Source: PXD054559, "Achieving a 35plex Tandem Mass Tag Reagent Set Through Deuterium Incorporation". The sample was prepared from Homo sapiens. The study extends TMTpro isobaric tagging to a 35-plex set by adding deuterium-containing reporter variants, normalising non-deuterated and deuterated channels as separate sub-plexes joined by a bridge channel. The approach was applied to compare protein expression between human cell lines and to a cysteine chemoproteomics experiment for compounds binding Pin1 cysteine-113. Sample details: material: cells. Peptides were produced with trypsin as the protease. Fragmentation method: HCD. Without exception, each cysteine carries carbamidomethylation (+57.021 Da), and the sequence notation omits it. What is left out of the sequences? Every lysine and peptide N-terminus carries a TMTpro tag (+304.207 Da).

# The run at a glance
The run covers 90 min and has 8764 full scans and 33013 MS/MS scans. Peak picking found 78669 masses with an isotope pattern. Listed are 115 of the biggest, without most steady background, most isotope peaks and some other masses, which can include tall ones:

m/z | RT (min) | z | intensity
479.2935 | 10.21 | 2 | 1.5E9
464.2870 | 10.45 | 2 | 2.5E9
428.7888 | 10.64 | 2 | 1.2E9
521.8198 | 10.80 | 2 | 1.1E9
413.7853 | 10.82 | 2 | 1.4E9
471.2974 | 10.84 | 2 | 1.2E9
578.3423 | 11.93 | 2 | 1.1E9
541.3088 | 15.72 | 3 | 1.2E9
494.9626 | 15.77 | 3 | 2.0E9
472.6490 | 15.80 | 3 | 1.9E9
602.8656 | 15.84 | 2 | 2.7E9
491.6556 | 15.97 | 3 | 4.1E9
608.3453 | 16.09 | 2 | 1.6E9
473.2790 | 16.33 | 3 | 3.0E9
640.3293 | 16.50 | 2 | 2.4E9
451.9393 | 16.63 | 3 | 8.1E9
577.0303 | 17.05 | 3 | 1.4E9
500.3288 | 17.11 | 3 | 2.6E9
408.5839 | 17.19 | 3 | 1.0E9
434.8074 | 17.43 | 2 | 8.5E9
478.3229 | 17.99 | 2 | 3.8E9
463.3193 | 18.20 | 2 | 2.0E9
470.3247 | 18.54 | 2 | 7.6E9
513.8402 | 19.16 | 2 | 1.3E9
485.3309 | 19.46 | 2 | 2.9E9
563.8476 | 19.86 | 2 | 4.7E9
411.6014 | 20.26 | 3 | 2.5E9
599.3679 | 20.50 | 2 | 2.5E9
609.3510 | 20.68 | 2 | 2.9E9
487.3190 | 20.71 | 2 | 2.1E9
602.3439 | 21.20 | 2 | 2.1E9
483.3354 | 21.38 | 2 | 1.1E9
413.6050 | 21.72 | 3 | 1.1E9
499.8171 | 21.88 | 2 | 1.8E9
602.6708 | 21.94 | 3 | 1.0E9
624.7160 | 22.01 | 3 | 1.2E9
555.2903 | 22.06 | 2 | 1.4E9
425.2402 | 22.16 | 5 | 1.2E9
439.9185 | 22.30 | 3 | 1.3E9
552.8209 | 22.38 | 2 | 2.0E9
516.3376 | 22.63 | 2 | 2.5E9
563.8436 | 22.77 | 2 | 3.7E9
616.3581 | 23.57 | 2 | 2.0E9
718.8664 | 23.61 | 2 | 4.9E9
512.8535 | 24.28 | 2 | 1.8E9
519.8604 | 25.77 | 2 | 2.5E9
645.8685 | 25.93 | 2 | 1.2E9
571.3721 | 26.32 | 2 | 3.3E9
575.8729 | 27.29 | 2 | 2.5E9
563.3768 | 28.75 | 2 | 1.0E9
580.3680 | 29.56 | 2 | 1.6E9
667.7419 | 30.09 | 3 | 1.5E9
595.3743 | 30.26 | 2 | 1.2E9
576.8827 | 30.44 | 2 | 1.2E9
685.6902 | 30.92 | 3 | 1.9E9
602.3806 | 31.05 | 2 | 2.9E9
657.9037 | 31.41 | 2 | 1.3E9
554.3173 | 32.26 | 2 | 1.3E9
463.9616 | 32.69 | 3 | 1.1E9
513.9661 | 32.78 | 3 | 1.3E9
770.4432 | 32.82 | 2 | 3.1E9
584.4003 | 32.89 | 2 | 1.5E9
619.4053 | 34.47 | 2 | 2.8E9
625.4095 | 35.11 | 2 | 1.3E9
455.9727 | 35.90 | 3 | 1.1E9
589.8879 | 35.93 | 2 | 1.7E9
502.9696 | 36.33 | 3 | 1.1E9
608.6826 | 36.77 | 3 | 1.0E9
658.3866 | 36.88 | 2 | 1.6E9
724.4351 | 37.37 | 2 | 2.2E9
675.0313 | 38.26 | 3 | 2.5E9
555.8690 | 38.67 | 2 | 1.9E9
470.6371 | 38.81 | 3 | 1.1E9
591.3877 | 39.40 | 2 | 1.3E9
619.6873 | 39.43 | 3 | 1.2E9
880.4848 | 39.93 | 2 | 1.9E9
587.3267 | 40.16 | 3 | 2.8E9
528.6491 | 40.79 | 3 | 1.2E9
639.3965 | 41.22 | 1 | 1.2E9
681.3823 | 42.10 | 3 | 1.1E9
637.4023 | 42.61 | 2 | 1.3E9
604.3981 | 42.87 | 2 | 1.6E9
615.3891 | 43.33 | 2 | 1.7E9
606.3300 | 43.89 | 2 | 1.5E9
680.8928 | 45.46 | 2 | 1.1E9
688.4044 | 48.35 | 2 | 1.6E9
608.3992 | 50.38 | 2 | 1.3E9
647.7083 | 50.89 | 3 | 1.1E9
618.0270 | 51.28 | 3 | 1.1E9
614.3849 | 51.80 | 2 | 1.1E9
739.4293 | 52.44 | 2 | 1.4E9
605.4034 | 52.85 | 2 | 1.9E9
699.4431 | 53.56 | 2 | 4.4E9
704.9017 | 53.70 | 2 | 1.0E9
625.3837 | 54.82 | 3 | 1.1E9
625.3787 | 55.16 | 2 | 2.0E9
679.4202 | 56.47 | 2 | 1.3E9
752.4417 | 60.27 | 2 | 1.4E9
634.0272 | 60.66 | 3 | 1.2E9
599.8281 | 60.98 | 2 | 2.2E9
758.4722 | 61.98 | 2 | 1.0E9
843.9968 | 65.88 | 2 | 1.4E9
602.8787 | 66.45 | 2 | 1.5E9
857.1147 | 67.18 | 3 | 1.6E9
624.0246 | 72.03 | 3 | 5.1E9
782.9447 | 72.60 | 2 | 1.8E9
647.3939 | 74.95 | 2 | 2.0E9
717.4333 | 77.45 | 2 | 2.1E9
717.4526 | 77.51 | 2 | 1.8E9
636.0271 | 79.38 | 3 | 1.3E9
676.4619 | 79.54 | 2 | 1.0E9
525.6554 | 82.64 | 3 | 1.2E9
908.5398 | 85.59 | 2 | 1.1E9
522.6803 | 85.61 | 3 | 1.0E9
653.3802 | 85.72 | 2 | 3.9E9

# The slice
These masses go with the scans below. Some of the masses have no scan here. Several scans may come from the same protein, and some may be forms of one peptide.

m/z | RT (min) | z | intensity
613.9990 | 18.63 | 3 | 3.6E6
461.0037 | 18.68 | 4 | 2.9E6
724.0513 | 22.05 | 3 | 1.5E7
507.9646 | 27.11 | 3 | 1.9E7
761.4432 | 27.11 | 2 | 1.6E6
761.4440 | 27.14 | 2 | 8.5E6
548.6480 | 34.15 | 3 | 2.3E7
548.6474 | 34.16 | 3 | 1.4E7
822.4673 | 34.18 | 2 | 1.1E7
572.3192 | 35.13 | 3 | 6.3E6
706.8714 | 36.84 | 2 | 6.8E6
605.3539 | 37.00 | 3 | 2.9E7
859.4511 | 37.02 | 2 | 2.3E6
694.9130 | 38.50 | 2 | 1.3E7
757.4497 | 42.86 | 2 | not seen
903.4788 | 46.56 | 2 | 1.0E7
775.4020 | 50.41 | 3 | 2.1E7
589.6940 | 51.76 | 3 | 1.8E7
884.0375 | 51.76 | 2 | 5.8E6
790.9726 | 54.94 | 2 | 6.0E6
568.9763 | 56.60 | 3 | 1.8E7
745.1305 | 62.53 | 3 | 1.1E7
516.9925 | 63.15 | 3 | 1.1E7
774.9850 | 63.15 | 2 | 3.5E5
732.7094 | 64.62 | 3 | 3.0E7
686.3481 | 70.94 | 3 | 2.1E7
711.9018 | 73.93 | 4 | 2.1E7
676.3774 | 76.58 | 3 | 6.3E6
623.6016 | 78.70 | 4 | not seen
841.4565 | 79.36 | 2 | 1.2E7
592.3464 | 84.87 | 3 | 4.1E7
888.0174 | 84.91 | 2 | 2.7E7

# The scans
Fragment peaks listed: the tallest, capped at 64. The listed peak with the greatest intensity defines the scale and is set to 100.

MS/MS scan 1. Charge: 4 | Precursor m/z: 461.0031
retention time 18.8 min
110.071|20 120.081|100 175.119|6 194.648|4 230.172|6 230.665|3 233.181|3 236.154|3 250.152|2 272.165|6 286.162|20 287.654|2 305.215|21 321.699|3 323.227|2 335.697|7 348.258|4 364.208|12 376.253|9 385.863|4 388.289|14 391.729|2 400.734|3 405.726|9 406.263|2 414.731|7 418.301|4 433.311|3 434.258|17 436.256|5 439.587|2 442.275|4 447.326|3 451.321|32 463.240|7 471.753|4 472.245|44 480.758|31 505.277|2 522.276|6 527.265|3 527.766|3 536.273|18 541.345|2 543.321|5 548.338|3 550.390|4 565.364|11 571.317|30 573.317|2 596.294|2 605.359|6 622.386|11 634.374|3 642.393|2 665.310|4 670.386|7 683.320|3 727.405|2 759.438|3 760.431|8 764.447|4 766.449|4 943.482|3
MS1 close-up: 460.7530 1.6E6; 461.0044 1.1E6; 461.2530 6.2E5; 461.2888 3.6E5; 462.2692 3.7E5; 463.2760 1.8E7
Candidate peptides: {"EHVGTDQFGNK with an M+1 precursor": "firm"}
Identified fragments: 451.321 -> y1 +K, 565.364 -> y2 +N, 622.386 -> y3 +G, 434.258 -> b1 +E, 571.317 -> b2 +H, 286.162 -> b2^2, 670.386 -> b3 +V, 335.697 -> b3^2, 727.405 -> b4 +G, 364.208 -> b4^2, 414.731 -> b5^2 +T, 943.482 -> b6 +D, 472.245 -> b6^2, 536.273 -> b7^2 +Q, 433.311 -> y1-H2O, 548.338 -> y2-NH3, 605.359 -> y3-NH3, 405.726 -> b5-H2O^2, 463.240 -> b6-H2O^2, 527.265 -> b7-H2O^2, 527.766 -> b7-NH3^2, 406.263 -> a1, 543.321 -> a2, 642.393 -> a3, 110.071 -> H immonium, 120.081 -> F immonium, 305.215 -> tag ion

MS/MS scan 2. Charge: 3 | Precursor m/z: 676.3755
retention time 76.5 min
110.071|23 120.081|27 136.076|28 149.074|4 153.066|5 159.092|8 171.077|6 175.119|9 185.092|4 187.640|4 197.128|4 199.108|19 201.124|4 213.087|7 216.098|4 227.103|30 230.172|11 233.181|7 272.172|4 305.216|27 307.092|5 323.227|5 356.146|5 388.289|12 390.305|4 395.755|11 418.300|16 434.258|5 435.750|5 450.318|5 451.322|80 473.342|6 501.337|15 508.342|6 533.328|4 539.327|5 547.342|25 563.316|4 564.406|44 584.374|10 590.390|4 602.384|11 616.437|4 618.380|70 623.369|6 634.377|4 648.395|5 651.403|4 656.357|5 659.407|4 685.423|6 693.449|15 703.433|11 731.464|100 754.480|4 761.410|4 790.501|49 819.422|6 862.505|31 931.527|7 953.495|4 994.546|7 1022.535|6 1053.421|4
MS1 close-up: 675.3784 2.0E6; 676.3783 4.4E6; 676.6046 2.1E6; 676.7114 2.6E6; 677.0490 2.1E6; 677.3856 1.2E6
Candidate peptides: {"LEALMCTNPEIK": "firm"}
Identified fragments: 451.322 -> y1 +K, 564.406 -> y2 +I, 693.449 -> y3 +E, 790.501 -> y4 +P, 395.755 -> y4^2, 418.300 -> b1 +L, 547.342 -> b2 +E, 618.380 -> b3 +A, 731.464 -> b4 +L, 862.505 -> b5 +M, 1022.535 -> b6 +C, 390.305 -> a1, 590.390 -> a3, 994.546 -> a6, 199.108 -> PE-CO internal, 216.098 -> TN internal, 227.103 -> PE internal, 305.216 -> tag ion

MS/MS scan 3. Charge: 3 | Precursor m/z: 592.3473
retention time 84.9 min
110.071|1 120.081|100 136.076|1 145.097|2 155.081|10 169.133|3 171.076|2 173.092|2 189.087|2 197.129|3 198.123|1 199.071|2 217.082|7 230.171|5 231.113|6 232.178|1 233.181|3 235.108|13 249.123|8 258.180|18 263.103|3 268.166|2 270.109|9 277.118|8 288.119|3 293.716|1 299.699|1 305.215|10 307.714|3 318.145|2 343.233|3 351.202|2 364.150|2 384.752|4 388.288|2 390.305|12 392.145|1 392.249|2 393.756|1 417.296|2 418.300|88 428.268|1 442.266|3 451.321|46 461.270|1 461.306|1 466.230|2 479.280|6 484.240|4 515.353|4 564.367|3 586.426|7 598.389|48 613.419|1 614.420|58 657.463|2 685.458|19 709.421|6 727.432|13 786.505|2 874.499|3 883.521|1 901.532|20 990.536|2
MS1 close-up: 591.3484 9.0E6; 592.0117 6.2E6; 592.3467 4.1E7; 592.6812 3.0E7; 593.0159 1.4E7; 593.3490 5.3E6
Candidate peptides: {"LPVATDFEFK": "firm"}
Identified fragments: 451.321 -> y1 +K, 598.389 -> y2 +F, 299.699 -> y2^2, 727.432 -> y3 +E, 874.499 -> y4 +F, 418.300 -> b1 +L, 515.353 -> b2 +P, 614.420 -> b3 +V, 685.458 -> b4 +A, 786.505 -> b5 +T, 901.532 -> b6 +D, 709.421 -> y3-H2O, 883.521 -> b6-H2O, 390.305 -> a1, 586.426 -> a3, 657.463 -> a4, 145.097 -> AT-CO internal, 155.081 -> AT-H2O internal, 169.133 -> PV-CO internal, 173.092 -> AT internal, 189.087 -> TD-CO internal, 197.129 -> PV internal, 199.071 -> TD-H2O internal, 217.082 -> TD internal, 235.108 -> DF-CO internal, 249.123 -> FE-CO internal, 263.103 -> DF internal, 268.166 -> PVA internal, 270.109 -> ATD-H2O internal, 277.118 -> FE internal, 288.119 -> ATD internal, 364.150 -> TDF internal, 392.145 -> DFE internal, 484.240 -> PVATD internal, 120.081 -> F immonium, 305.215 -> tag ion

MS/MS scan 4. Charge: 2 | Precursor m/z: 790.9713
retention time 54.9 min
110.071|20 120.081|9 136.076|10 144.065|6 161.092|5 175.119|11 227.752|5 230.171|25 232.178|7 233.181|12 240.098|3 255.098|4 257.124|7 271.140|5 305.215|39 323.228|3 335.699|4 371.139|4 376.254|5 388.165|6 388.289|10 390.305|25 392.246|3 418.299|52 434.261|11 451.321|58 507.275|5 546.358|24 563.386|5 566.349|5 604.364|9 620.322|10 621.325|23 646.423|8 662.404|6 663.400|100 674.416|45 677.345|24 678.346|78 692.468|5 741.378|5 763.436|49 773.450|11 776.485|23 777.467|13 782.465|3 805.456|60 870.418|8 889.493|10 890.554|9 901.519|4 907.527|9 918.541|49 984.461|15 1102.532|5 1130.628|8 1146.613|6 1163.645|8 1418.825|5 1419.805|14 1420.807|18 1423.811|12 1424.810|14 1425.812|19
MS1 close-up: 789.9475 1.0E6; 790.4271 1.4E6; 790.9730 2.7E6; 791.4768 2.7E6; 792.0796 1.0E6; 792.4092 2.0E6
Candidate peptides: {"IQQMLPDK": "firm"}
Identified fragments: 451.321 -> y1 +K, 566.349 -> y2 +D, 663.400 -> y3 +P, 776.485 -> y4 +L, 907.527 -> y5 +M, 1163.645 -> y7 +QQ, 418.299 -> b1 +I, 546.358 -> b2 +Q, 674.416 -> b3 +Q, 805.456 -> b4 +M, 918.541 -> b5 +L, 1130.628 -> b7 +PD, 1146.613 -> y7-NH3, 901.519 -> b5-NH3, 390.305 -> a1, 646.423 -> a3, 777.467 -> a4, 782.465 -> p-NH3^2, 257.124 -> QQ internal, 388.165 -> QQM internal, 305.215 -> tag ion

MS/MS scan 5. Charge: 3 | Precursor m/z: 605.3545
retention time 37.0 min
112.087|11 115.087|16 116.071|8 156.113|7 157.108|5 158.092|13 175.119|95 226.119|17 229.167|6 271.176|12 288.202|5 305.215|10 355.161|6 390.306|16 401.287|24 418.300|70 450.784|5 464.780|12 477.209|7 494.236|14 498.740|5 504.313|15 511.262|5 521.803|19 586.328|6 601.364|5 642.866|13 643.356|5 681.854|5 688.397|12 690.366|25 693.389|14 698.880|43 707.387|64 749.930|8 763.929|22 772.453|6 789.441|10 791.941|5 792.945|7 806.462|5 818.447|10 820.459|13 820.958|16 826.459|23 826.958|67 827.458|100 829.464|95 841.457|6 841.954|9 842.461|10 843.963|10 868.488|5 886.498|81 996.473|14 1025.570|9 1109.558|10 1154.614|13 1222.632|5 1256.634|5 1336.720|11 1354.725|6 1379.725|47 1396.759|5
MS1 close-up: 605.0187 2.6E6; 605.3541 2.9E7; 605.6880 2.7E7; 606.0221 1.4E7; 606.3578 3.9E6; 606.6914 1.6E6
Candidate peptides: {"IPQERPTSAELLR": "firm"}
Identified fragments: 175.119 -> y1 +R, 288.202 -> y2 +L, 401.287 -> y3 +L, 601.364 -> y5 +AE, 688.397 -> y6 +S, 789.441 -> y7 +T, 886.498 -> y8 +P, 521.803 -> y9^2 +R, 586.328 -> y10^2 +E, 1396.759 -> y12 +PQ, 698.880 -> y12^2, 418.300 -> b1 +I, 772.453 -> b4 +PQE, 464.780 -> b5^2 +R, 642.866 -> b9^2, 707.387 -> b10^2 +E, 763.929 -> b11^2 +L, 157.108 -> y1-H2O, 158.092 -> y1-NH3, 271.176 -> y2-NH3, 868.488 -> y8-H2O, 1025.570 -> y9-NH3, 1154.614 -> y10-NH3, 1379.725 -> y12-NH3, 690.366 -> y12-NH3^2, 390.306 -> a1, 226.119 -> PQ internal, 355.161 -> PQE internal, 511.262 -> PQER internal, 112.087 -> R-NH3 immonium, 305.215 -> tag ion

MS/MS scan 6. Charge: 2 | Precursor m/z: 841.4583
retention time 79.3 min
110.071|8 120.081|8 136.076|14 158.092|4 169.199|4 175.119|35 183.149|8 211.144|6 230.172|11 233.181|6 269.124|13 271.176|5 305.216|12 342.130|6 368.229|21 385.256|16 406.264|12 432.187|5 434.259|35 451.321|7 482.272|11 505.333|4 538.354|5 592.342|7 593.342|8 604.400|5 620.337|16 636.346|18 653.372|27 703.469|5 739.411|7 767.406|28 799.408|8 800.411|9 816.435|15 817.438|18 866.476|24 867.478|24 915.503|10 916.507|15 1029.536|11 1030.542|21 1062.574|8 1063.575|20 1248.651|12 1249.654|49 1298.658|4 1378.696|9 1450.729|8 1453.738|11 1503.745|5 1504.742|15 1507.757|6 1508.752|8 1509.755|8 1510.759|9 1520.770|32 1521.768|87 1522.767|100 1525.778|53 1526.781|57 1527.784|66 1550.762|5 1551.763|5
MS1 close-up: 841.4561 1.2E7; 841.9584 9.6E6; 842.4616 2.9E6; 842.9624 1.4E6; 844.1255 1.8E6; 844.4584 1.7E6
Candidate peptides: {"EWFVYPGNPLR": "firm"}
Identified fragments: 175.119 -> y1 +R, 385.256 -> y3 +PL, 653.372 -> y6 +PGN, 816.435 -> y7 +Y, 915.503 -> y8 +V, 1062.574 -> y9 +F, 1248.651 -> y10 +W, 434.259 -> b1 +E, 620.337 -> b2 +W, 767.406 -> b3 +F, 866.476 -> b4 +V, 1029.536 -> b5 +Y, 158.092 -> y1-NH3, 271.176 -> y2-NH3, 368.229 -> y3-NH3, 482.272 -> y4-NH3, 636.346 -> y6-NH3, 799.408 -> y7-NH3, 406.264 -> a1, 592.342 -> a2, 739.411 -> a3, 269.124 -> PGN internal, 432.187 -> YPGN internal, 120.081 -> F immonium, 136.076 -> Y immonium, 305.216 -> tag ion, 867.478 -> b4 M+1

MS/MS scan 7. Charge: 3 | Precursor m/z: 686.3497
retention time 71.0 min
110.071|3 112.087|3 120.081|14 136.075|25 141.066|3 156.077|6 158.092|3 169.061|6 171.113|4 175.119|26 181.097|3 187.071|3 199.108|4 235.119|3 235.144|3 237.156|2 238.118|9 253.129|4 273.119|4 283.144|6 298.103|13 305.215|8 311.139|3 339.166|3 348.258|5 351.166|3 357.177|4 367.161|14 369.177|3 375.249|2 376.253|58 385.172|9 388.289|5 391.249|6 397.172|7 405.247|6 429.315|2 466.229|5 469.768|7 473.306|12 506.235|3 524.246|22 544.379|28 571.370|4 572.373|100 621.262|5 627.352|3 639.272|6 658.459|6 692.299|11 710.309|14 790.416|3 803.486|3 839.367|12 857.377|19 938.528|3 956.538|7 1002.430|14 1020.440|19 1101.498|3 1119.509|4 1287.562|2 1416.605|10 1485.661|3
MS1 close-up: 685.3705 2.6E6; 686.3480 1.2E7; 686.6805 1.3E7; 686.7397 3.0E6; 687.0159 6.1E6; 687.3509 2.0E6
Candidate peptides: not identified

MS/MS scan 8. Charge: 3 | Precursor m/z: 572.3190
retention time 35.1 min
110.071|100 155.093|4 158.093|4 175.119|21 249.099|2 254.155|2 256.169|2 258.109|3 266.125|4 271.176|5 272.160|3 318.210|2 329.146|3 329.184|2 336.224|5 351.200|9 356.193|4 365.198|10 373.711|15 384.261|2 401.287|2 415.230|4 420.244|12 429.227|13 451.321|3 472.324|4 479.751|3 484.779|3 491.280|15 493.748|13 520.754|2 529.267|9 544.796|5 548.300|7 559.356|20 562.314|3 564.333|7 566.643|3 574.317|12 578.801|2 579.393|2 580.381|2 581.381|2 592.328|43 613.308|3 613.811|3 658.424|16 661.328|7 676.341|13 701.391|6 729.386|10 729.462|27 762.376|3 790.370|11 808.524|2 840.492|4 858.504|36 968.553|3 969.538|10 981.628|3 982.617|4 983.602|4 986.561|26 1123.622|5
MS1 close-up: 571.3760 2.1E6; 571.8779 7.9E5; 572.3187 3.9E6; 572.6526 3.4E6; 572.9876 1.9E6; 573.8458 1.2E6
Candidate peptides: {"DATHQEAVSALLR": "firm"}
Identified fragments: 175.119 -> y1 +R, 401.287 -> y3 +LL, 472.324 -> y4 +A, 559.356 -> y5 +S, 658.424 -> y6 +V, 729.462 -> y7 +A, 858.504 -> y8 +E, 986.561 -> y9 +Q, 1123.622 -> y10 +H, 562.314 -> y10^2, 420.244 -> b1 +D, 491.280 -> b2 +A, 592.328 -> b3 +T, 729.386 -> b4 +H, 365.198 -> b4^2, 429.227 -> b5^2 +Q, 493.748 -> b6^2 +E, 529.267 -> b7^2 +A, 578.801 -> b8^2 +V, 158.093 -> y1-NH3, 271.176 -> y2-NH3, 384.261 -> y3-NH3, 840.492 -> y8-H2O, 968.553 -> y9-H2O, 969.538 -> y9-NH3, 484.779 -> y9-H2O^2, 574.317 -> b3-H2O, 356.193 -> b4-H2O^2, 520.754 -> b7-NH3^2, 613.308 -> b9-H2O^2, 564.333 -> a3, 701.391 -> a4, 566.643 -> p-NH3^3, 258.109 -> QE internal, 266.125 -> HQ internal, 272.160 -> SAL internal, 329.146 -> QEA internal, 329.184 -> AVSA internal, 110.071 -> H immonium, 613.811 -> b9-H2O^2 M+1

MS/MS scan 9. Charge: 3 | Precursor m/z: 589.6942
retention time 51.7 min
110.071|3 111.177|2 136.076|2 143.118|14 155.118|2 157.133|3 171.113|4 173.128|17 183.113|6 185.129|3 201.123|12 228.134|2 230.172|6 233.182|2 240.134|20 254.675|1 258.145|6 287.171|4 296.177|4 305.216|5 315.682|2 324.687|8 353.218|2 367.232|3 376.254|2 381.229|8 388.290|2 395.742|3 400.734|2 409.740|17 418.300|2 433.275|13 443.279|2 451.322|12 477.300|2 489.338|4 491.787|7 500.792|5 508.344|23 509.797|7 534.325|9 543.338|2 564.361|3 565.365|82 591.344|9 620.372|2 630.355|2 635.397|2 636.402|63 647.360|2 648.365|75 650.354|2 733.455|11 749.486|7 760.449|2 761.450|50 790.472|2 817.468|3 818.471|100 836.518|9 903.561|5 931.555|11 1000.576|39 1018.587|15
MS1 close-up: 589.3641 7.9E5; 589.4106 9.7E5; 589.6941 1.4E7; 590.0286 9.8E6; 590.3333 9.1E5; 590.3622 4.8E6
Candidate peptides: {"QTGGLGISIAGGK": "firm"}
Identified fragments: 451.322 -> y1 +K, 508.344 -> y2 +G, 254.675 -> y2^2, 565.365 -> y3 +G, 636.402 -> y4 +A, 749.486 -> y5 +I, 836.518 -> y6 +S, 433.275 -> b1 +Q, 534.325 -> b2 +T, 591.344 -> b3 +G, 648.365 -> b4 +G, 761.450 -> b5 +L, 818.471 -> b6 +G, 931.555 -> b7 +I, 1018.587 -> b8 +S, 630.355 -> b4-H2O, 1000.576 -> b8-H2O, 620.372 -> a4, 733.455 -> a5, 790.472 -> a6, 903.561 -> a7, 143.118 -> GL-CO internal, 157.133 -> IA-CO internal, 171.113 -> GL internal, 173.128 -> IS-CO internal, 183.113 -> IS-H2O internal, 185.129 -> IA internal, 201.123 -> IS internal, 228.134 -> GGL internal, 240.134 -> GIS-H2O internal, 258.145 -> GIS internal, 305.216 -> tag ion

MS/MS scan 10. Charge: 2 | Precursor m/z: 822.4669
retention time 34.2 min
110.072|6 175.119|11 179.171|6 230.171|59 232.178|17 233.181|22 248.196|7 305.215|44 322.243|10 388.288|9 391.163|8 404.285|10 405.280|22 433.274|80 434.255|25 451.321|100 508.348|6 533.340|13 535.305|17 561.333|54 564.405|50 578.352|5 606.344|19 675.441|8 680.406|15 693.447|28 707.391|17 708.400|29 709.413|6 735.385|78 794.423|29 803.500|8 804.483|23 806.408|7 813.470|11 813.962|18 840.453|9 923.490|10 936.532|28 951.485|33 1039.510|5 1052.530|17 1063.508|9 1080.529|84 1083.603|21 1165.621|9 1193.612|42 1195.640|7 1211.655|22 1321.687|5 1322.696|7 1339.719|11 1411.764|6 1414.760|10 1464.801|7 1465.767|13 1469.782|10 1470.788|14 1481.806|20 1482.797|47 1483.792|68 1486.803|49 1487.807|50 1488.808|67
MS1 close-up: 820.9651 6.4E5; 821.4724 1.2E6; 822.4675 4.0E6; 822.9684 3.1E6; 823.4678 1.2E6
Candidate peptides: {"QQFDQEIK": "firm"}
Identified fragments: 451.321 -> y1 +K, 564.405 -> y2 +I, 693.447 -> y3 +E, 936.532 -> y5 +DQ, 1083.603 -> y6 +F, 1211.655 -> y7 +Q, 433.274 -> b1 +Q, 561.333 -> b2 +Q, 708.400 -> b3 +F, 951.485 -> b5 +DQ, 1080.529 -> b6 +E, 1193.612 -> b7 +I, 675.441 -> y3-H2O, 803.500 -> y4-H2O, 804.483 -> y4-NH3, 806.408 -> b4-NH3, 1063.508 -> b6-NH3, 405.280 -> a1, 533.340 -> a2, 680.406 -> a3, 923.490 -> a5, 1052.530 -> a6, 1165.621 -> a7, 391.163 -> QFD internal, 305.215 -> tag ion

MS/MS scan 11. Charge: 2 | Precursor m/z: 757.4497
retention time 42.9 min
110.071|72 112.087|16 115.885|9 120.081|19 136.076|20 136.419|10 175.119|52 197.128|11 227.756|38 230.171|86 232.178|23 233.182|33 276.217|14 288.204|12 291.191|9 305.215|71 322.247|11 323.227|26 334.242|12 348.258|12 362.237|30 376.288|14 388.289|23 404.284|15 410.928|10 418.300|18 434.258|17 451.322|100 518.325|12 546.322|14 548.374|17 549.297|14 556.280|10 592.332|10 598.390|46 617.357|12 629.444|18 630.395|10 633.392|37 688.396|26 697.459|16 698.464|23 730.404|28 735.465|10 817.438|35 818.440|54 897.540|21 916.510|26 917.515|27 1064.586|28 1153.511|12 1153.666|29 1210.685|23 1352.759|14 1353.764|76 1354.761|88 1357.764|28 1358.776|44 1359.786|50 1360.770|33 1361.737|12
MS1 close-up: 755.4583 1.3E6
Candidate peptides: {"GPSAAEVFK": "firm"}
Identified fragments: 451.322 -> y1 +K, 598.390 -> y2 +F, 697.459 -> y3 +V, 897.540 -> y5 +AE, 362.237 -> b1 +G, 546.322 -> b3 +PS, 617.357 -> b4 +A, 688.396 -> b5 +A, 817.438 -> b6 +E, 916.510 -> b7 +V, 334.242 -> a1, 518.325 -> a3, 120.081 -> F immonium, 305.215 -> tag ion, 917.515 -> b7 M+1

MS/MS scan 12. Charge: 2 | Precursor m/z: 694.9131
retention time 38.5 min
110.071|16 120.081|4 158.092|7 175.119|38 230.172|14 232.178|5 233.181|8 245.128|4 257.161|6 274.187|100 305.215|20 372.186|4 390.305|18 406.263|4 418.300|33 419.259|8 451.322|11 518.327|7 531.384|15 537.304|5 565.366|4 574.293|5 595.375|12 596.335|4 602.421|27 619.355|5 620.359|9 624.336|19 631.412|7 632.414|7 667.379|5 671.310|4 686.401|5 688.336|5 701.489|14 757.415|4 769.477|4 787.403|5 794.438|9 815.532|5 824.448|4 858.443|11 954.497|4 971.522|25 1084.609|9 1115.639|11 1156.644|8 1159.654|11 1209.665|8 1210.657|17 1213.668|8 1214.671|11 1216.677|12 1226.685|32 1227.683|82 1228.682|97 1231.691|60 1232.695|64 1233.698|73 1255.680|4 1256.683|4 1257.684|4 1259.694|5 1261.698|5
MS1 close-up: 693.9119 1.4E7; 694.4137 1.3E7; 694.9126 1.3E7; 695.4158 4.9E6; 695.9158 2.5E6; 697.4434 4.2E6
Candidate peptides: {"ILAVNGQDVR": "firm"}
Identified fragments: 175.119 -> y1 +R, 274.187 -> y2 +V, 574.293 -> y5 +GQD, 688.336 -> y6 +N, 787.403 -> y7 +V, 858.443 -> y8 +A, 971.522 -> y9 +L, 418.300 -> b1 +I, 531.384 -> b2 +L, 602.421 -> b3 +A, 701.489 -> b4 +V, 815.532 -> b5 +N, 1115.639 -> b8 +GQD, 158.092 -> y1-NH3, 257.161 -> y2-NH3, 372.186 -> y3-NH3, 671.310 -> y6-NH3, 954.497 -> y9-NH3, 390.305 -> a1, 686.401 -> p-NH3^2, 305.215 -> tag ion

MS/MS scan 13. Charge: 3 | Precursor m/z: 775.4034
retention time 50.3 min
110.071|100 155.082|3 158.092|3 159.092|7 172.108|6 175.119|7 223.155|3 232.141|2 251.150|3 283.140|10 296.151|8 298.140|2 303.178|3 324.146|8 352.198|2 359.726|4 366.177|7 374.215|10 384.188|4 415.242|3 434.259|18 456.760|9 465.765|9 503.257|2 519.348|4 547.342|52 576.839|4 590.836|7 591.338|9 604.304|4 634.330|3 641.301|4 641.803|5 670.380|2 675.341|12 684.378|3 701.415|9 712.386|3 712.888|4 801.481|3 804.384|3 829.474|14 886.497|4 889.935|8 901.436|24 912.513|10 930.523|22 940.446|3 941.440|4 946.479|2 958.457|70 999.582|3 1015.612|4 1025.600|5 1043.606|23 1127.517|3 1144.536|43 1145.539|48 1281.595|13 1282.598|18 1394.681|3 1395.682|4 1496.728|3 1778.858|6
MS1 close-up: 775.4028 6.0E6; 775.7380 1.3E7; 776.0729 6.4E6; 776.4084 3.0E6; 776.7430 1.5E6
Candidate peptides: {"ELPGQTLHWGPEATEAAGR": "firm"}
Identified fragments: 175.119 -> y1 +R, 232.141 -> y2 +G, 303.178 -> y3 +A, 374.215 -> y4 +A, 503.257 -> y5 +E, 604.304 -> y6 +T, 675.341 -> y7 +A, 804.384 -> y8 +E, 901.436 -> y9 +P, 958.457 -> y10 +G, 1144.536 -> y11 +W, 1281.595 -> y12 +H, 641.301 -> y12^2, 1394.681 -> y13 +L, 434.259 -> b1 +E, 547.342 -> b2 +L, 701.415 -> b4 +PG, 829.474 -> b5 +Q, 930.523 -> b6 +T, 1043.606 -> b7 +L, 590.836 -> b8^2 +H, 712.386 -> b10^2 +WG, 158.092 -> y1-NH3, 940.446 -> y10-H2O, 941.440 -> y10-NH3, 1127.517 -> y11-NH3, 912.513 -> b6-H2O, 1025.600 -> b7-H2O, 519.348 -> a2, 801.481 -> a5, 1015.612 -> a7, 155.082 -> PG internal, 223.155 -> LH-CO internal, 251.150 -> LH internal, 283.140 -> PGQ internal, 296.151 -> HW-CO internal, 298.140 -> PEA internal, 324.146 -> HW internal, 352.198 -> TLH internal, 384.188 -> PGQT internal, 634.330 -> PGQTLH internal, 110.071 -> H immonium, 159.092 -> W immonium, 591.338 -> b8^2 M+1, 641.803 -> y12^2 M+1, 712.888 -> b10^2 M+1, 1145.539 -> y11 M+1, 1282.598 -> y12 M+1, 1395.682 -> y13 M+1

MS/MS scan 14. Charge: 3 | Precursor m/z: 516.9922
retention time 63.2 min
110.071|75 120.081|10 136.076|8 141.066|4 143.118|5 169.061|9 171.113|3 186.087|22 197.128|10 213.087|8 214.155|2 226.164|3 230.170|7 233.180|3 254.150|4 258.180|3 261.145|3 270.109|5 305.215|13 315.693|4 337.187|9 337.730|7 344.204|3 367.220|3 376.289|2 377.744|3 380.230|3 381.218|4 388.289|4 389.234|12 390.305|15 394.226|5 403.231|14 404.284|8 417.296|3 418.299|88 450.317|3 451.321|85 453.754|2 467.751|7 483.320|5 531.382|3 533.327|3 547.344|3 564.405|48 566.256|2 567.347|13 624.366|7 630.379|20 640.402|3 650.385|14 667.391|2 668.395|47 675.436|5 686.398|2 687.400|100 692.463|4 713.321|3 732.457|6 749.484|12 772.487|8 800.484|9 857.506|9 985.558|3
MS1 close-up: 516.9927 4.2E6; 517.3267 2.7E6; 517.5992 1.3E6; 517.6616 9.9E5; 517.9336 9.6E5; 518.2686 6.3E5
Candidate peptides: {"LPDGIGQLK": "firm"}
Identified fragments: 451.321 -> y1 +K, 226.164 -> y1^2, 564.405 -> y2 +L, 692.463 -> y3 +Q, 749.484 -> y4 +G, 418.299 -> b1 +L, 630.379 -> b3 +PD, 687.400 -> b4 +G, 800.484 -> b5 +I, 857.506 -> b6 +G, 985.558 -> b7 +Q, 675.436 -> y3-NH3, 732.457 -> y4-NH3, 390.305 -> a1, 772.487 -> a5, 143.118 -> GI-CO internal, 171.113 -> GI internal, 186.087 -> GQ internal, 213.087 -> PD internal, 270.109 -> PDG internal, 305.215 -> tag ion

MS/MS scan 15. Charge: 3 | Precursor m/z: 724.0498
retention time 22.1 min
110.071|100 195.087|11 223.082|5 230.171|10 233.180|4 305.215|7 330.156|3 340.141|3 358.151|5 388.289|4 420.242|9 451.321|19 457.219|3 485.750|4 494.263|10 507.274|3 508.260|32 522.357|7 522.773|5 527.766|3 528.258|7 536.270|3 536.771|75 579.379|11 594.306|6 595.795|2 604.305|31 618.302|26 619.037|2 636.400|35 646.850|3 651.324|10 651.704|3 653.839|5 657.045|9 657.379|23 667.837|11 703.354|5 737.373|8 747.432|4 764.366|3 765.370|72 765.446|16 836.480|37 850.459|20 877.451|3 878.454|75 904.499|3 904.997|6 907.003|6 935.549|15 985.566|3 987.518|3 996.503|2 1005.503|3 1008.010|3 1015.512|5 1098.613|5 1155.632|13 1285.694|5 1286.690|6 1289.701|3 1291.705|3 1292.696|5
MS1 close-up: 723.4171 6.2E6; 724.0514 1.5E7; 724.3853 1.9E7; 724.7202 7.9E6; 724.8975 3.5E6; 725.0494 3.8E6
Candidate peptides: {"DSSGNLHGYVAEGGAK": "firm"}
Identified fragments: 451.321 -> y1 +K, 522.357 -> y2 +A, 579.379 -> y3 +G, 636.400 -> y4 +G, 765.446 -> y5 +E, 836.480 -> y6 +A, 935.549 -> y7 +V, 1098.613 -> y8 +Y, 1155.632 -> y9 +G, 1292.696 -> y10 +H, 646.850 -> y10^2, 420.242 -> b1 +D, 507.274 -> b2 +S, 594.306 -> b3 +S, 651.324 -> b4 +G, 765.370 -> b5 +N, 878.454 -> b6 +L, 1015.512 -> b7 +H, 508.260 -> b7^2, 536.771 -> b8^2 +G, 618.302 -> b9^2 +Y, 667.837 -> b10^2 +V, 703.354 -> b11^2 +A, 747.432 -> y5-H2O, 527.766 -> b8-H2O^2, 528.258 -> b8-NH3^2, 737.373 -> a5, 850.459 -> a6, 987.518 -> a7, 195.087 -> HG internal, 358.151 -> HGY internal, 457.219 -> HGYV internal, 110.071 -> H immonium, 305.215 -> tag ion

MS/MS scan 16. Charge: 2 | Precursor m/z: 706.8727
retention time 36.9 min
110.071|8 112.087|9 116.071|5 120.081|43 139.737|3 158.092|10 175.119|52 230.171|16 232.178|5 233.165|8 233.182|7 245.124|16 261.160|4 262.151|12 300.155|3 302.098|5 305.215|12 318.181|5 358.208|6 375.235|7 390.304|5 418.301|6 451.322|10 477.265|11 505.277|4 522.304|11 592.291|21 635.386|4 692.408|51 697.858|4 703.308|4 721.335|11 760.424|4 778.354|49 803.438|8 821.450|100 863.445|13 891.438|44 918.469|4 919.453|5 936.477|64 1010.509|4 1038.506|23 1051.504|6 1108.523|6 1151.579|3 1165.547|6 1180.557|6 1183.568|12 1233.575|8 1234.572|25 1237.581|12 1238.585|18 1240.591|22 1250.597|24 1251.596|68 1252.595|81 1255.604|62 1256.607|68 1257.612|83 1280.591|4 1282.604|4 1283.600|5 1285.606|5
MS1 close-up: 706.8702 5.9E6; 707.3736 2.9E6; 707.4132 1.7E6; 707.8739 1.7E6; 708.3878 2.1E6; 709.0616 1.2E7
Candidate peptides: {"GDDEGIFISR": "firm"}
Identified fragments: 175.119 -> y1 +R, 262.151 -> y2 +S, 375.235 -> y3 +I, 522.304 -> y4 +F, 635.386 -> y5 +I, 692.408 -> y6 +G, 821.450 -> y7 +E, 936.477 -> y8 +D, 1051.504 -> y9 +D, 477.265 -> b2 +GD, 592.291 -> b3 +D, 721.335 -> b4 +E, 778.354 -> b5 +G, 891.438 -> b6 +I, 1038.506 -> b7 +F, 158.092 -> y1-NH3, 245.124 -> y2-NH3, 358.208 -> y3-NH3, 505.277 -> y4-NH3, 803.438 -> y7-H2O, 918.469 -> y8-H2O, 919.453 -> y8-NH3, 863.445 -> a6, 1010.509 -> a7, 233.165 -> IF-CO internal, 261.160 -> IF internal, 300.155 -> EGI internal, 302.098 -> DEG internal, 318.181 -> GIF internal, 112.087 -> R-NH3 immonium, 120.081 -> F immonium, 305.215 -> tag ion

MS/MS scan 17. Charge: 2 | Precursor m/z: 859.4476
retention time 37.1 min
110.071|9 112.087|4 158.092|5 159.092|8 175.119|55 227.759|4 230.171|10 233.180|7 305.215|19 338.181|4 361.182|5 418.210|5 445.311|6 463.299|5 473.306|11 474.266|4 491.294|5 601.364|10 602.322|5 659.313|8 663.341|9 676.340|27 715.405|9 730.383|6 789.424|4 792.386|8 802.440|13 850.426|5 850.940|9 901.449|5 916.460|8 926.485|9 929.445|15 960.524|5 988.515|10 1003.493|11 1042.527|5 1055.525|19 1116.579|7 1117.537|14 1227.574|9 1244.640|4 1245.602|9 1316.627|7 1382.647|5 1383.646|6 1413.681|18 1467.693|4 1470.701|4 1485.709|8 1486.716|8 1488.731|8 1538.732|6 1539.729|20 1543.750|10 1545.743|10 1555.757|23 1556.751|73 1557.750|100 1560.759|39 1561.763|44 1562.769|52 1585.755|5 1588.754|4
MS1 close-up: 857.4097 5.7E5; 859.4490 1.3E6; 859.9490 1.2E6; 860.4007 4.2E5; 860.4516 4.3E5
Candidate peptides: {"PAQNSWQQLADR": "firm"}
Identified fragments: 175.119 -> y1 +R, 361.182 -> y3 +AD, 474.266 -> y4 +L, 602.322 -> y5 +Q, 730.383 -> y6 +Q, 916.460 -> y7 +W, 1003.493 -> y8 +S, 1117.537 -> y9 +N, 1245.602 -> y10 +Q, 1316.627 -> y11 +A, 473.306 -> b2 +PA, 601.364 -> b3 +Q, 715.405 -> b4 +N, 802.440 -> b5 +S, 988.515 -> b6 +W, 1116.579 -> b7 +Q, 1244.640 -> b8 +Q, 158.092 -> y1-NH3, 1227.574 -> y10-H2O, 445.311 -> a2, 960.524 -> a6, 850.940 -> p-NH3^2, 112.087 -> R-NH3 immonium, 159.092 -> W immonium, 305.215 -> tag ion

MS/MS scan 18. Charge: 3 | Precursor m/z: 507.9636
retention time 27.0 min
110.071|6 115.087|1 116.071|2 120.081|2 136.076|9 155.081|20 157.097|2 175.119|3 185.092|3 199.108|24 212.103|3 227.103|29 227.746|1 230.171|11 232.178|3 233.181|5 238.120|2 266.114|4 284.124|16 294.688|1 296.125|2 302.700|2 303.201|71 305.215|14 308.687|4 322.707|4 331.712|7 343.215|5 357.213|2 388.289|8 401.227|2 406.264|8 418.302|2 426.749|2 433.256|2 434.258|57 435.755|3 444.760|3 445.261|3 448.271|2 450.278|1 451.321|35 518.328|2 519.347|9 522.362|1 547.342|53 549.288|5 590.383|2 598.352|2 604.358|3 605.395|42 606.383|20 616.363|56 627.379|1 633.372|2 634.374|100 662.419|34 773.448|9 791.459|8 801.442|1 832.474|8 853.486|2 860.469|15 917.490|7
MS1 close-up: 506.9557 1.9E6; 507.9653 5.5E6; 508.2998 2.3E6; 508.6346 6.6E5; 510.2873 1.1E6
Candidate peptides: {"ELSPEGPGK": "firm"}
Identified fragments: 451.321 -> y1 +K, 605.395 -> y3 +PG, 303.201 -> y3^2, 662.419 -> y4 +G, 331.712 -> y4^2, 791.459 -> y5 +E, 444.760 -> y6^2 +P, 434.258 -> b1 +E, 547.342 -> b2 +L, 634.374 -> b3 +S, 860.469 -> b5 +PE, 917.490 -> b6 +G, 294.688 -> y3-NH3^2, 773.448 -> y5-H2O, 435.755 -> y6-H2O^2, 616.363 -> b3-H2O, 406.264 -> a1, 519.347 -> a2, 606.383 -> a3, 832.474 -> a5, 155.081 -> GP internal, 157.097 -> SP-CO internal, 185.092 -> SP internal, 199.108 -> PE-CO internal, 212.103 -> GPG internal, 227.103 -> PE internal, 266.114 -> PEG-H2O internal, 284.124 -> PEG internal, 305.215 -> tag ion

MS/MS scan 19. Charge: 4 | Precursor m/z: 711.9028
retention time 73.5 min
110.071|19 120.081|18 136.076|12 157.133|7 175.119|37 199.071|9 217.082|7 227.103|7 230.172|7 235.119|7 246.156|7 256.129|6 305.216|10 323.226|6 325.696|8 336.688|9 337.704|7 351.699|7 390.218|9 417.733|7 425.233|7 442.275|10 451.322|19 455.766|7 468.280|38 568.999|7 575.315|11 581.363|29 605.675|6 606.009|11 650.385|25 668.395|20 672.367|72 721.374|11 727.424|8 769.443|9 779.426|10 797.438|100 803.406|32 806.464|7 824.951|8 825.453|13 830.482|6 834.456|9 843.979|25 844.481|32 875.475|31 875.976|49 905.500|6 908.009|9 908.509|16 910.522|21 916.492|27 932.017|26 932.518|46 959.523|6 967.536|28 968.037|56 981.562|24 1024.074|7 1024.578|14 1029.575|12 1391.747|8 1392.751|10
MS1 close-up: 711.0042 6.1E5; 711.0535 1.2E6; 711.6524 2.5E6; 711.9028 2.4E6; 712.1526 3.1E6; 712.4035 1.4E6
Candidate peptides: {"YISELAITTRPHQIIMPSAIER with an M+1 precursor": "firm"}
Identified fragments: 175.119 -> y1 +R, 575.315 -> y5, 672.367 -> y6 +P, 336.688 -> y6^2, 803.406 -> y7 +M, 916.492 -> y8 +I, 1029.575 -> y9 +I, 1391.747 -> y12 +PHQ, 824.951 -> y14^2 +TR, 875.475 -> y15^2 +T, 932.017 -> y16^2 +I, 967.536 -> y17^2 +A, 1024.074 -> y18^2 +L, 468.280 -> b1 +Y, 581.363 -> b2 +I, 668.395 -> b3 +S, 797.438 -> b4 +E, 910.522 -> b5 +L, 981.562 -> b6 +A, 843.979 -> b12^2, 908.009 -> b13^2 +Q, 605.675 -> b13^3, 650.385 -> b3-H2O, 779.426 -> b4-H2O, 769.443 -> a4, 199.071 -> SE-H2O internal, 217.082 -> SE internal, 235.119 -> PH internal, 256.129 -> PSA internal, 110.071 -> H immonium, 136.076 -> Y immonium, 305.216 -> tag ion, 606.009 -> b13^3 M+1, 825.453 -> y14^2 M+1, 844.481 -> b12^2 M+1, 875.976 -> y15^2 M+1, 908.509 -> b13^2 M+1, 932.518 -> y16^2 M+1, 968.037 -> y17^2 M+1, 1024.578 -> y18^2 M+1, 1392.751 -> y12 M+1

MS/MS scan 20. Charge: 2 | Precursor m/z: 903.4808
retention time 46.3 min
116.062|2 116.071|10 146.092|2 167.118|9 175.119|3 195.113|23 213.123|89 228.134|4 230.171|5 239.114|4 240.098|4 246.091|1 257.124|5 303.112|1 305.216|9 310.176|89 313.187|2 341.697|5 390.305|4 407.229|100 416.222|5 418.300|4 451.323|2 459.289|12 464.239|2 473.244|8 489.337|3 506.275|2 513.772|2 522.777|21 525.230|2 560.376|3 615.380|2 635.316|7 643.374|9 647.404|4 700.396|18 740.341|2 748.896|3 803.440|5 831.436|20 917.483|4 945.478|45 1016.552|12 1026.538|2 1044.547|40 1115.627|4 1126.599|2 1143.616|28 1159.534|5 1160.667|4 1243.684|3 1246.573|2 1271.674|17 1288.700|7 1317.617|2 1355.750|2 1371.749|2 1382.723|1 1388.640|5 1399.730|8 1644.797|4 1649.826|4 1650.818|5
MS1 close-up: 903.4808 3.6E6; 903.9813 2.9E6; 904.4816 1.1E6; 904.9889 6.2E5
Candidate peptides: {"IAASPPNTDELMSR": "fair"}
Identified fragments: 175.119 -> y1 +R, 506.275 -> y4 +LMS, 635.316 -> y5 +E, 1159.534 -> y10, 1246.573 -> y11 +S, 1317.617 -> y12 +A, 1388.640 -> y13 +A, 418.300 -> b1 +I, 489.337 -> b2 +A, 560.376 -> b3 +A, 647.404 -> b4 +S, 390.305 -> a1, 305.216 -> tag ion

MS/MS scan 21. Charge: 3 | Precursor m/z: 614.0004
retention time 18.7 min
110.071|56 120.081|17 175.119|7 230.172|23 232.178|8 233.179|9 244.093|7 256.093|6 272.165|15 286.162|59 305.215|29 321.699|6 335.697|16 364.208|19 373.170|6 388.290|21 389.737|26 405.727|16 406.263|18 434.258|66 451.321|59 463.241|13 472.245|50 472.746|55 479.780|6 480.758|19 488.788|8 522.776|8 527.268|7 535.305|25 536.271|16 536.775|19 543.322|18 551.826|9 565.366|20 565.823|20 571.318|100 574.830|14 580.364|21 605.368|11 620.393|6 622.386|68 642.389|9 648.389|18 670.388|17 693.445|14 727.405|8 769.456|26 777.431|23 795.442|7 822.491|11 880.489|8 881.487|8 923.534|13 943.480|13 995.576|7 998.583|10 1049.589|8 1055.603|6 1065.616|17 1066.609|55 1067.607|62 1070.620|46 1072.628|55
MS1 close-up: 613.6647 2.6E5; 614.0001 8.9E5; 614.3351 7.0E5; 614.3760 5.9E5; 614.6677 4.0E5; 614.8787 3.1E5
Candidate peptides: {"EHVGTDQFGNK": "firm"}
Identified fragments: 451.321 -> y1 +K, 565.366 -> y2 +N, 622.386 -> y3 +G, 769.456 -> y4 +F, 434.258 -> b1 +E, 571.318 -> b2 +H, 286.162 -> b2^2, 670.388 -> b3 +V, 335.697 -> b3^2, 727.405 -> b4 +G, 364.208 -> b4^2, 943.480 -> b6 +TD, 472.245 -> b6^2, 536.271 -> b7^2 +Q, 880.489 -> y5-NH3, 405.727 -> b5-H2O^2, 463.241 -> b6-H2O^2, 527.268 -> b7-H2O^2, 406.263 -> a1, 543.322 -> a2, 642.389 -> a3, 244.093 -> DQ internal, 373.170 -> VGTD internal, 110.071 -> H immonium, 120.081 -> F immonium, 305.215 -> tag ion, 472.746 -> b6^2 M+1, 536.775 -> b7^2 M+1, 881.487 -> y5-NH3 M+1

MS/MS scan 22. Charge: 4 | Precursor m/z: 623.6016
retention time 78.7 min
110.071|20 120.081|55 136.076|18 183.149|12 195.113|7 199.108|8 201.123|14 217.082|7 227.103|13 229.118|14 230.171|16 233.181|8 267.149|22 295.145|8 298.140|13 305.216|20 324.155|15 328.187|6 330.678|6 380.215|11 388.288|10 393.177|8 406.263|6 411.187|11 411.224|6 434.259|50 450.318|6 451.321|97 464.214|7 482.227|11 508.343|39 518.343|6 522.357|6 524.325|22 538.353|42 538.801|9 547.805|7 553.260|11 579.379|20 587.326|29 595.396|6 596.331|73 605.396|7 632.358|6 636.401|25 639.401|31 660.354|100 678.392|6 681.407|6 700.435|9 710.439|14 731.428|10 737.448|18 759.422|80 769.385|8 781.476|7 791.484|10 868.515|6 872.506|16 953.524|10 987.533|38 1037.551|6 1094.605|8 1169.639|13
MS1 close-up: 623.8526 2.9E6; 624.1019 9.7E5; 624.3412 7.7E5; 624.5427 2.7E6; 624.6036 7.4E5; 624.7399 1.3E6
Candidate peptides: {"EPEVLDLSLPPESAATSK": "firm"}
Identified fragments: 451.321 -> y1 +K, 538.353 -> y2 +S, 639.401 -> y3 +T, 710.439 -> y4 +A, 781.476 -> y5 +A, 868.515 -> y6 +S, 1094.605 -> y8 +PE, 547.805 -> y8^2, 596.331 -> y9^2 +P, 434.259 -> b1 +E, 660.354 -> b3 +PE, 759.422 -> b4 +V, 872.506 -> b5 +L, 987.533 -> b6 +D, 538.801 -> y8-H2O^2, 587.326 -> y9-H2O^2, 1169.639 -> b8-H2O, 406.263 -> a1, 632.358 -> a3, 731.428 -> a4, 195.113 -> PP internal, 199.108 -> PE-CO internal, 201.123 -> LS internal, 217.082 -> ES internal, 227.103 -> PE internal, 229.118 -> EV internal, 324.155 -> PPE internal, 328.187 -> VLD internal, 411.187 -> PPES internal, 482.227 -> PPESA internal, 553.260 -> PPESAA internal, 305.216 -> tag ion

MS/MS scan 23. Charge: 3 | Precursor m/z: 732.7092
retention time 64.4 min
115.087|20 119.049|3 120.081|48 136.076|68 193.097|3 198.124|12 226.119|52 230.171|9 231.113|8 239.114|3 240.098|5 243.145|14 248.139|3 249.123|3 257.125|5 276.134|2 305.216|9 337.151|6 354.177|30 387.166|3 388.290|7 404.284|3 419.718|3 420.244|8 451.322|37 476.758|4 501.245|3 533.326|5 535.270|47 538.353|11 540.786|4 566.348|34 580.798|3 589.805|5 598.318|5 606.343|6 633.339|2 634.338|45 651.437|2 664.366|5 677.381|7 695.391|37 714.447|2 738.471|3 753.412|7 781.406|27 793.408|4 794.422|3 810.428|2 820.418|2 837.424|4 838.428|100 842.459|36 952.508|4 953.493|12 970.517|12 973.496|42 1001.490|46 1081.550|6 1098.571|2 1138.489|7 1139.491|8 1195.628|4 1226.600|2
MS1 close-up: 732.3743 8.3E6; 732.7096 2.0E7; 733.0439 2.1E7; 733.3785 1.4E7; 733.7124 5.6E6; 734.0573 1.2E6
Candidate peptides: {"DDVFGYPQQFEDK": "firm"}
Identified fragments: 451.322 -> y1 +K, 566.348 -> y2 +D, 695.391 -> y3 +E, 842.459 -> y4 +F, 970.517 -> y5 +Q, 1098.571 -> y6 +Q, 1195.628 -> y7 +P, 598.318 -> y7^2, 420.244 -> b1 +D, 535.270 -> b2 +D, 634.338 -> b3 +V, 781.406 -> b4 +F, 838.428 -> b5 +G, 1001.490 -> b6 +Y, 1226.600 -> b8 +PQ, 677.381 -> y3-H2O, 952.508 -> y5-H2O, 953.493 -> y5-NH3, 476.758 -> y5-H2O^2, 1081.550 -> y6-NH3, 540.786 -> y6-H2O^2, 589.805 -> y7-NH3^2, 820.418 -> b5-H2O, 606.343 -> a3, 753.412 -> a4, 810.428 -> a5, 973.496 -> a6, 198.124 -> PQ-CO internal, 226.119 -> PQ internal, 248.139 -> QF-CO internal, 257.125 -> QQ internal, 276.134 -> QF internal, 354.177 -> PQQ internal, 501.245 -> PQQF internal, 120.081 -> F immonium, 136.076 -> Y immonium, 305.216 -> tag ion

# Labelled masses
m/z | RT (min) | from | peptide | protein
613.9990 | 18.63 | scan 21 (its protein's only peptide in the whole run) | EHVGTDQFGNK | NDUFAF2 (rests on one peptide)
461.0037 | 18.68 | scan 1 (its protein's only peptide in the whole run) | EHVGTDQFGNK with an M+1 precursor | NDUFAF2 (rests on one peptide)
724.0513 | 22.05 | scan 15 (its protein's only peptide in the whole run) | DSSGNLHGYVAEGGAK | ALDH16A1 (rests on one peptide)
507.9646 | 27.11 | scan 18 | ELSPEGPGK | SCRIB
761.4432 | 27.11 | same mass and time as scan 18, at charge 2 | ELSPEGPGK | SCRIB
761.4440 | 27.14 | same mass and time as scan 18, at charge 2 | ELSPEGPGK | SCRIB
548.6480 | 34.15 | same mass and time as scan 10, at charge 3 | QQFDQEIK | IRAK4
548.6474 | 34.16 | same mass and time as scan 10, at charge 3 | QQFDQEIK | IRAK4
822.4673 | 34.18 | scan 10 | QQFDQEIK | IRAK4
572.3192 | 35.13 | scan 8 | DATHQEAVSALLR | SCRIB
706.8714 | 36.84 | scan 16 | GDDEGIFISR | SCRIB
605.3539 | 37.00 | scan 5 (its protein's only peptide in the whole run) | IPQERPTSAELLR | TAOK3 (rests on one peptide)
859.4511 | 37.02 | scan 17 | PAQNSWQQLADR | KBTBD6 (or a close relative)
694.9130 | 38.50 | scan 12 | ILAVNGQDVR | SCRIB
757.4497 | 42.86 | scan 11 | GPSAAEVFK | KBTBD6 (or a close relative)
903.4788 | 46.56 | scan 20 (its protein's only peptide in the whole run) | IAASPPNTDELMSR (uncertain) | TAB2, if the peptide is right (rests on one peptide)
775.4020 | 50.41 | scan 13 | ELPGQTLHWGPEATEAAGR | SCRIB
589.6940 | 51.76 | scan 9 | QTGGLGISIAGGK | SCRIB
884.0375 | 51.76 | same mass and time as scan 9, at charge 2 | QTGGLGISIAGGK | SCRIB
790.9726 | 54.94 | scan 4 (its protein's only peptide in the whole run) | IQQMLPDK | RCOR1 (or a close relative) (rests on one peptide)
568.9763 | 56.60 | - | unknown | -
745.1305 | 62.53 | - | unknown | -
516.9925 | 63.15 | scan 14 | LPDGIGQLK | SCRIB
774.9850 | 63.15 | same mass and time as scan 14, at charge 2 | LPDGIGQLK | SCRIB
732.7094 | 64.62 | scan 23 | DDVFGYPQQFEDK | USP9X
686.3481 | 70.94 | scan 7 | unknown | -
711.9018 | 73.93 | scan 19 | YISELAITTRPHQIIMPSAIER with an M+1 precursor | USP9X
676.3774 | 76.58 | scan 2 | LEALMCTNPEIK | FAM120B
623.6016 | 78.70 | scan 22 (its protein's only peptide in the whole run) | EPEVLDLSLPPESAATSK | CBX6 (rests on one peptide)
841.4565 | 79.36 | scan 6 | EWFVYPGNPLR | FAM120B
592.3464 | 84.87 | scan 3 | LPVATDFEFK | FAM120B
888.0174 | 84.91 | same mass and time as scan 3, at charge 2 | LPVATDFEFK | FAM120B

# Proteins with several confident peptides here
- Scans 2, 3 and 6: 3 peptides of Constitutive coactivator of peroxisome proliferator-activated receptor gamma (FAM120B, Q96EK7). These scans cover residues 532-553 and 649-659 of its 910 residues.
- Scans 8, 9, 12, 13, 14, 16 and 18: 7 peptides of Protein scribble homolog (SCRIB, Q14160). These scans cover residues 258-266, 734-746, 753-762, 1058-1080, 1230-1238 and 1241-1259 of its 1655 residues.
- Scans 11 and 17: 2 peptides of Kelch repeat and BTB domain-containing protein 6 (KBTBD6, Q86V97). These scans cover residues 255-263 and 410-421 of its 674 residues. Each could also come from a close relative.
- Scans 19 and 23: 2 peptides of Ubiquitin carboxyl-terminal hydrolase 9X (USP9X, Q93008). These scans cover residues 1615-1627 and 1968-1989 of its 2554 residues.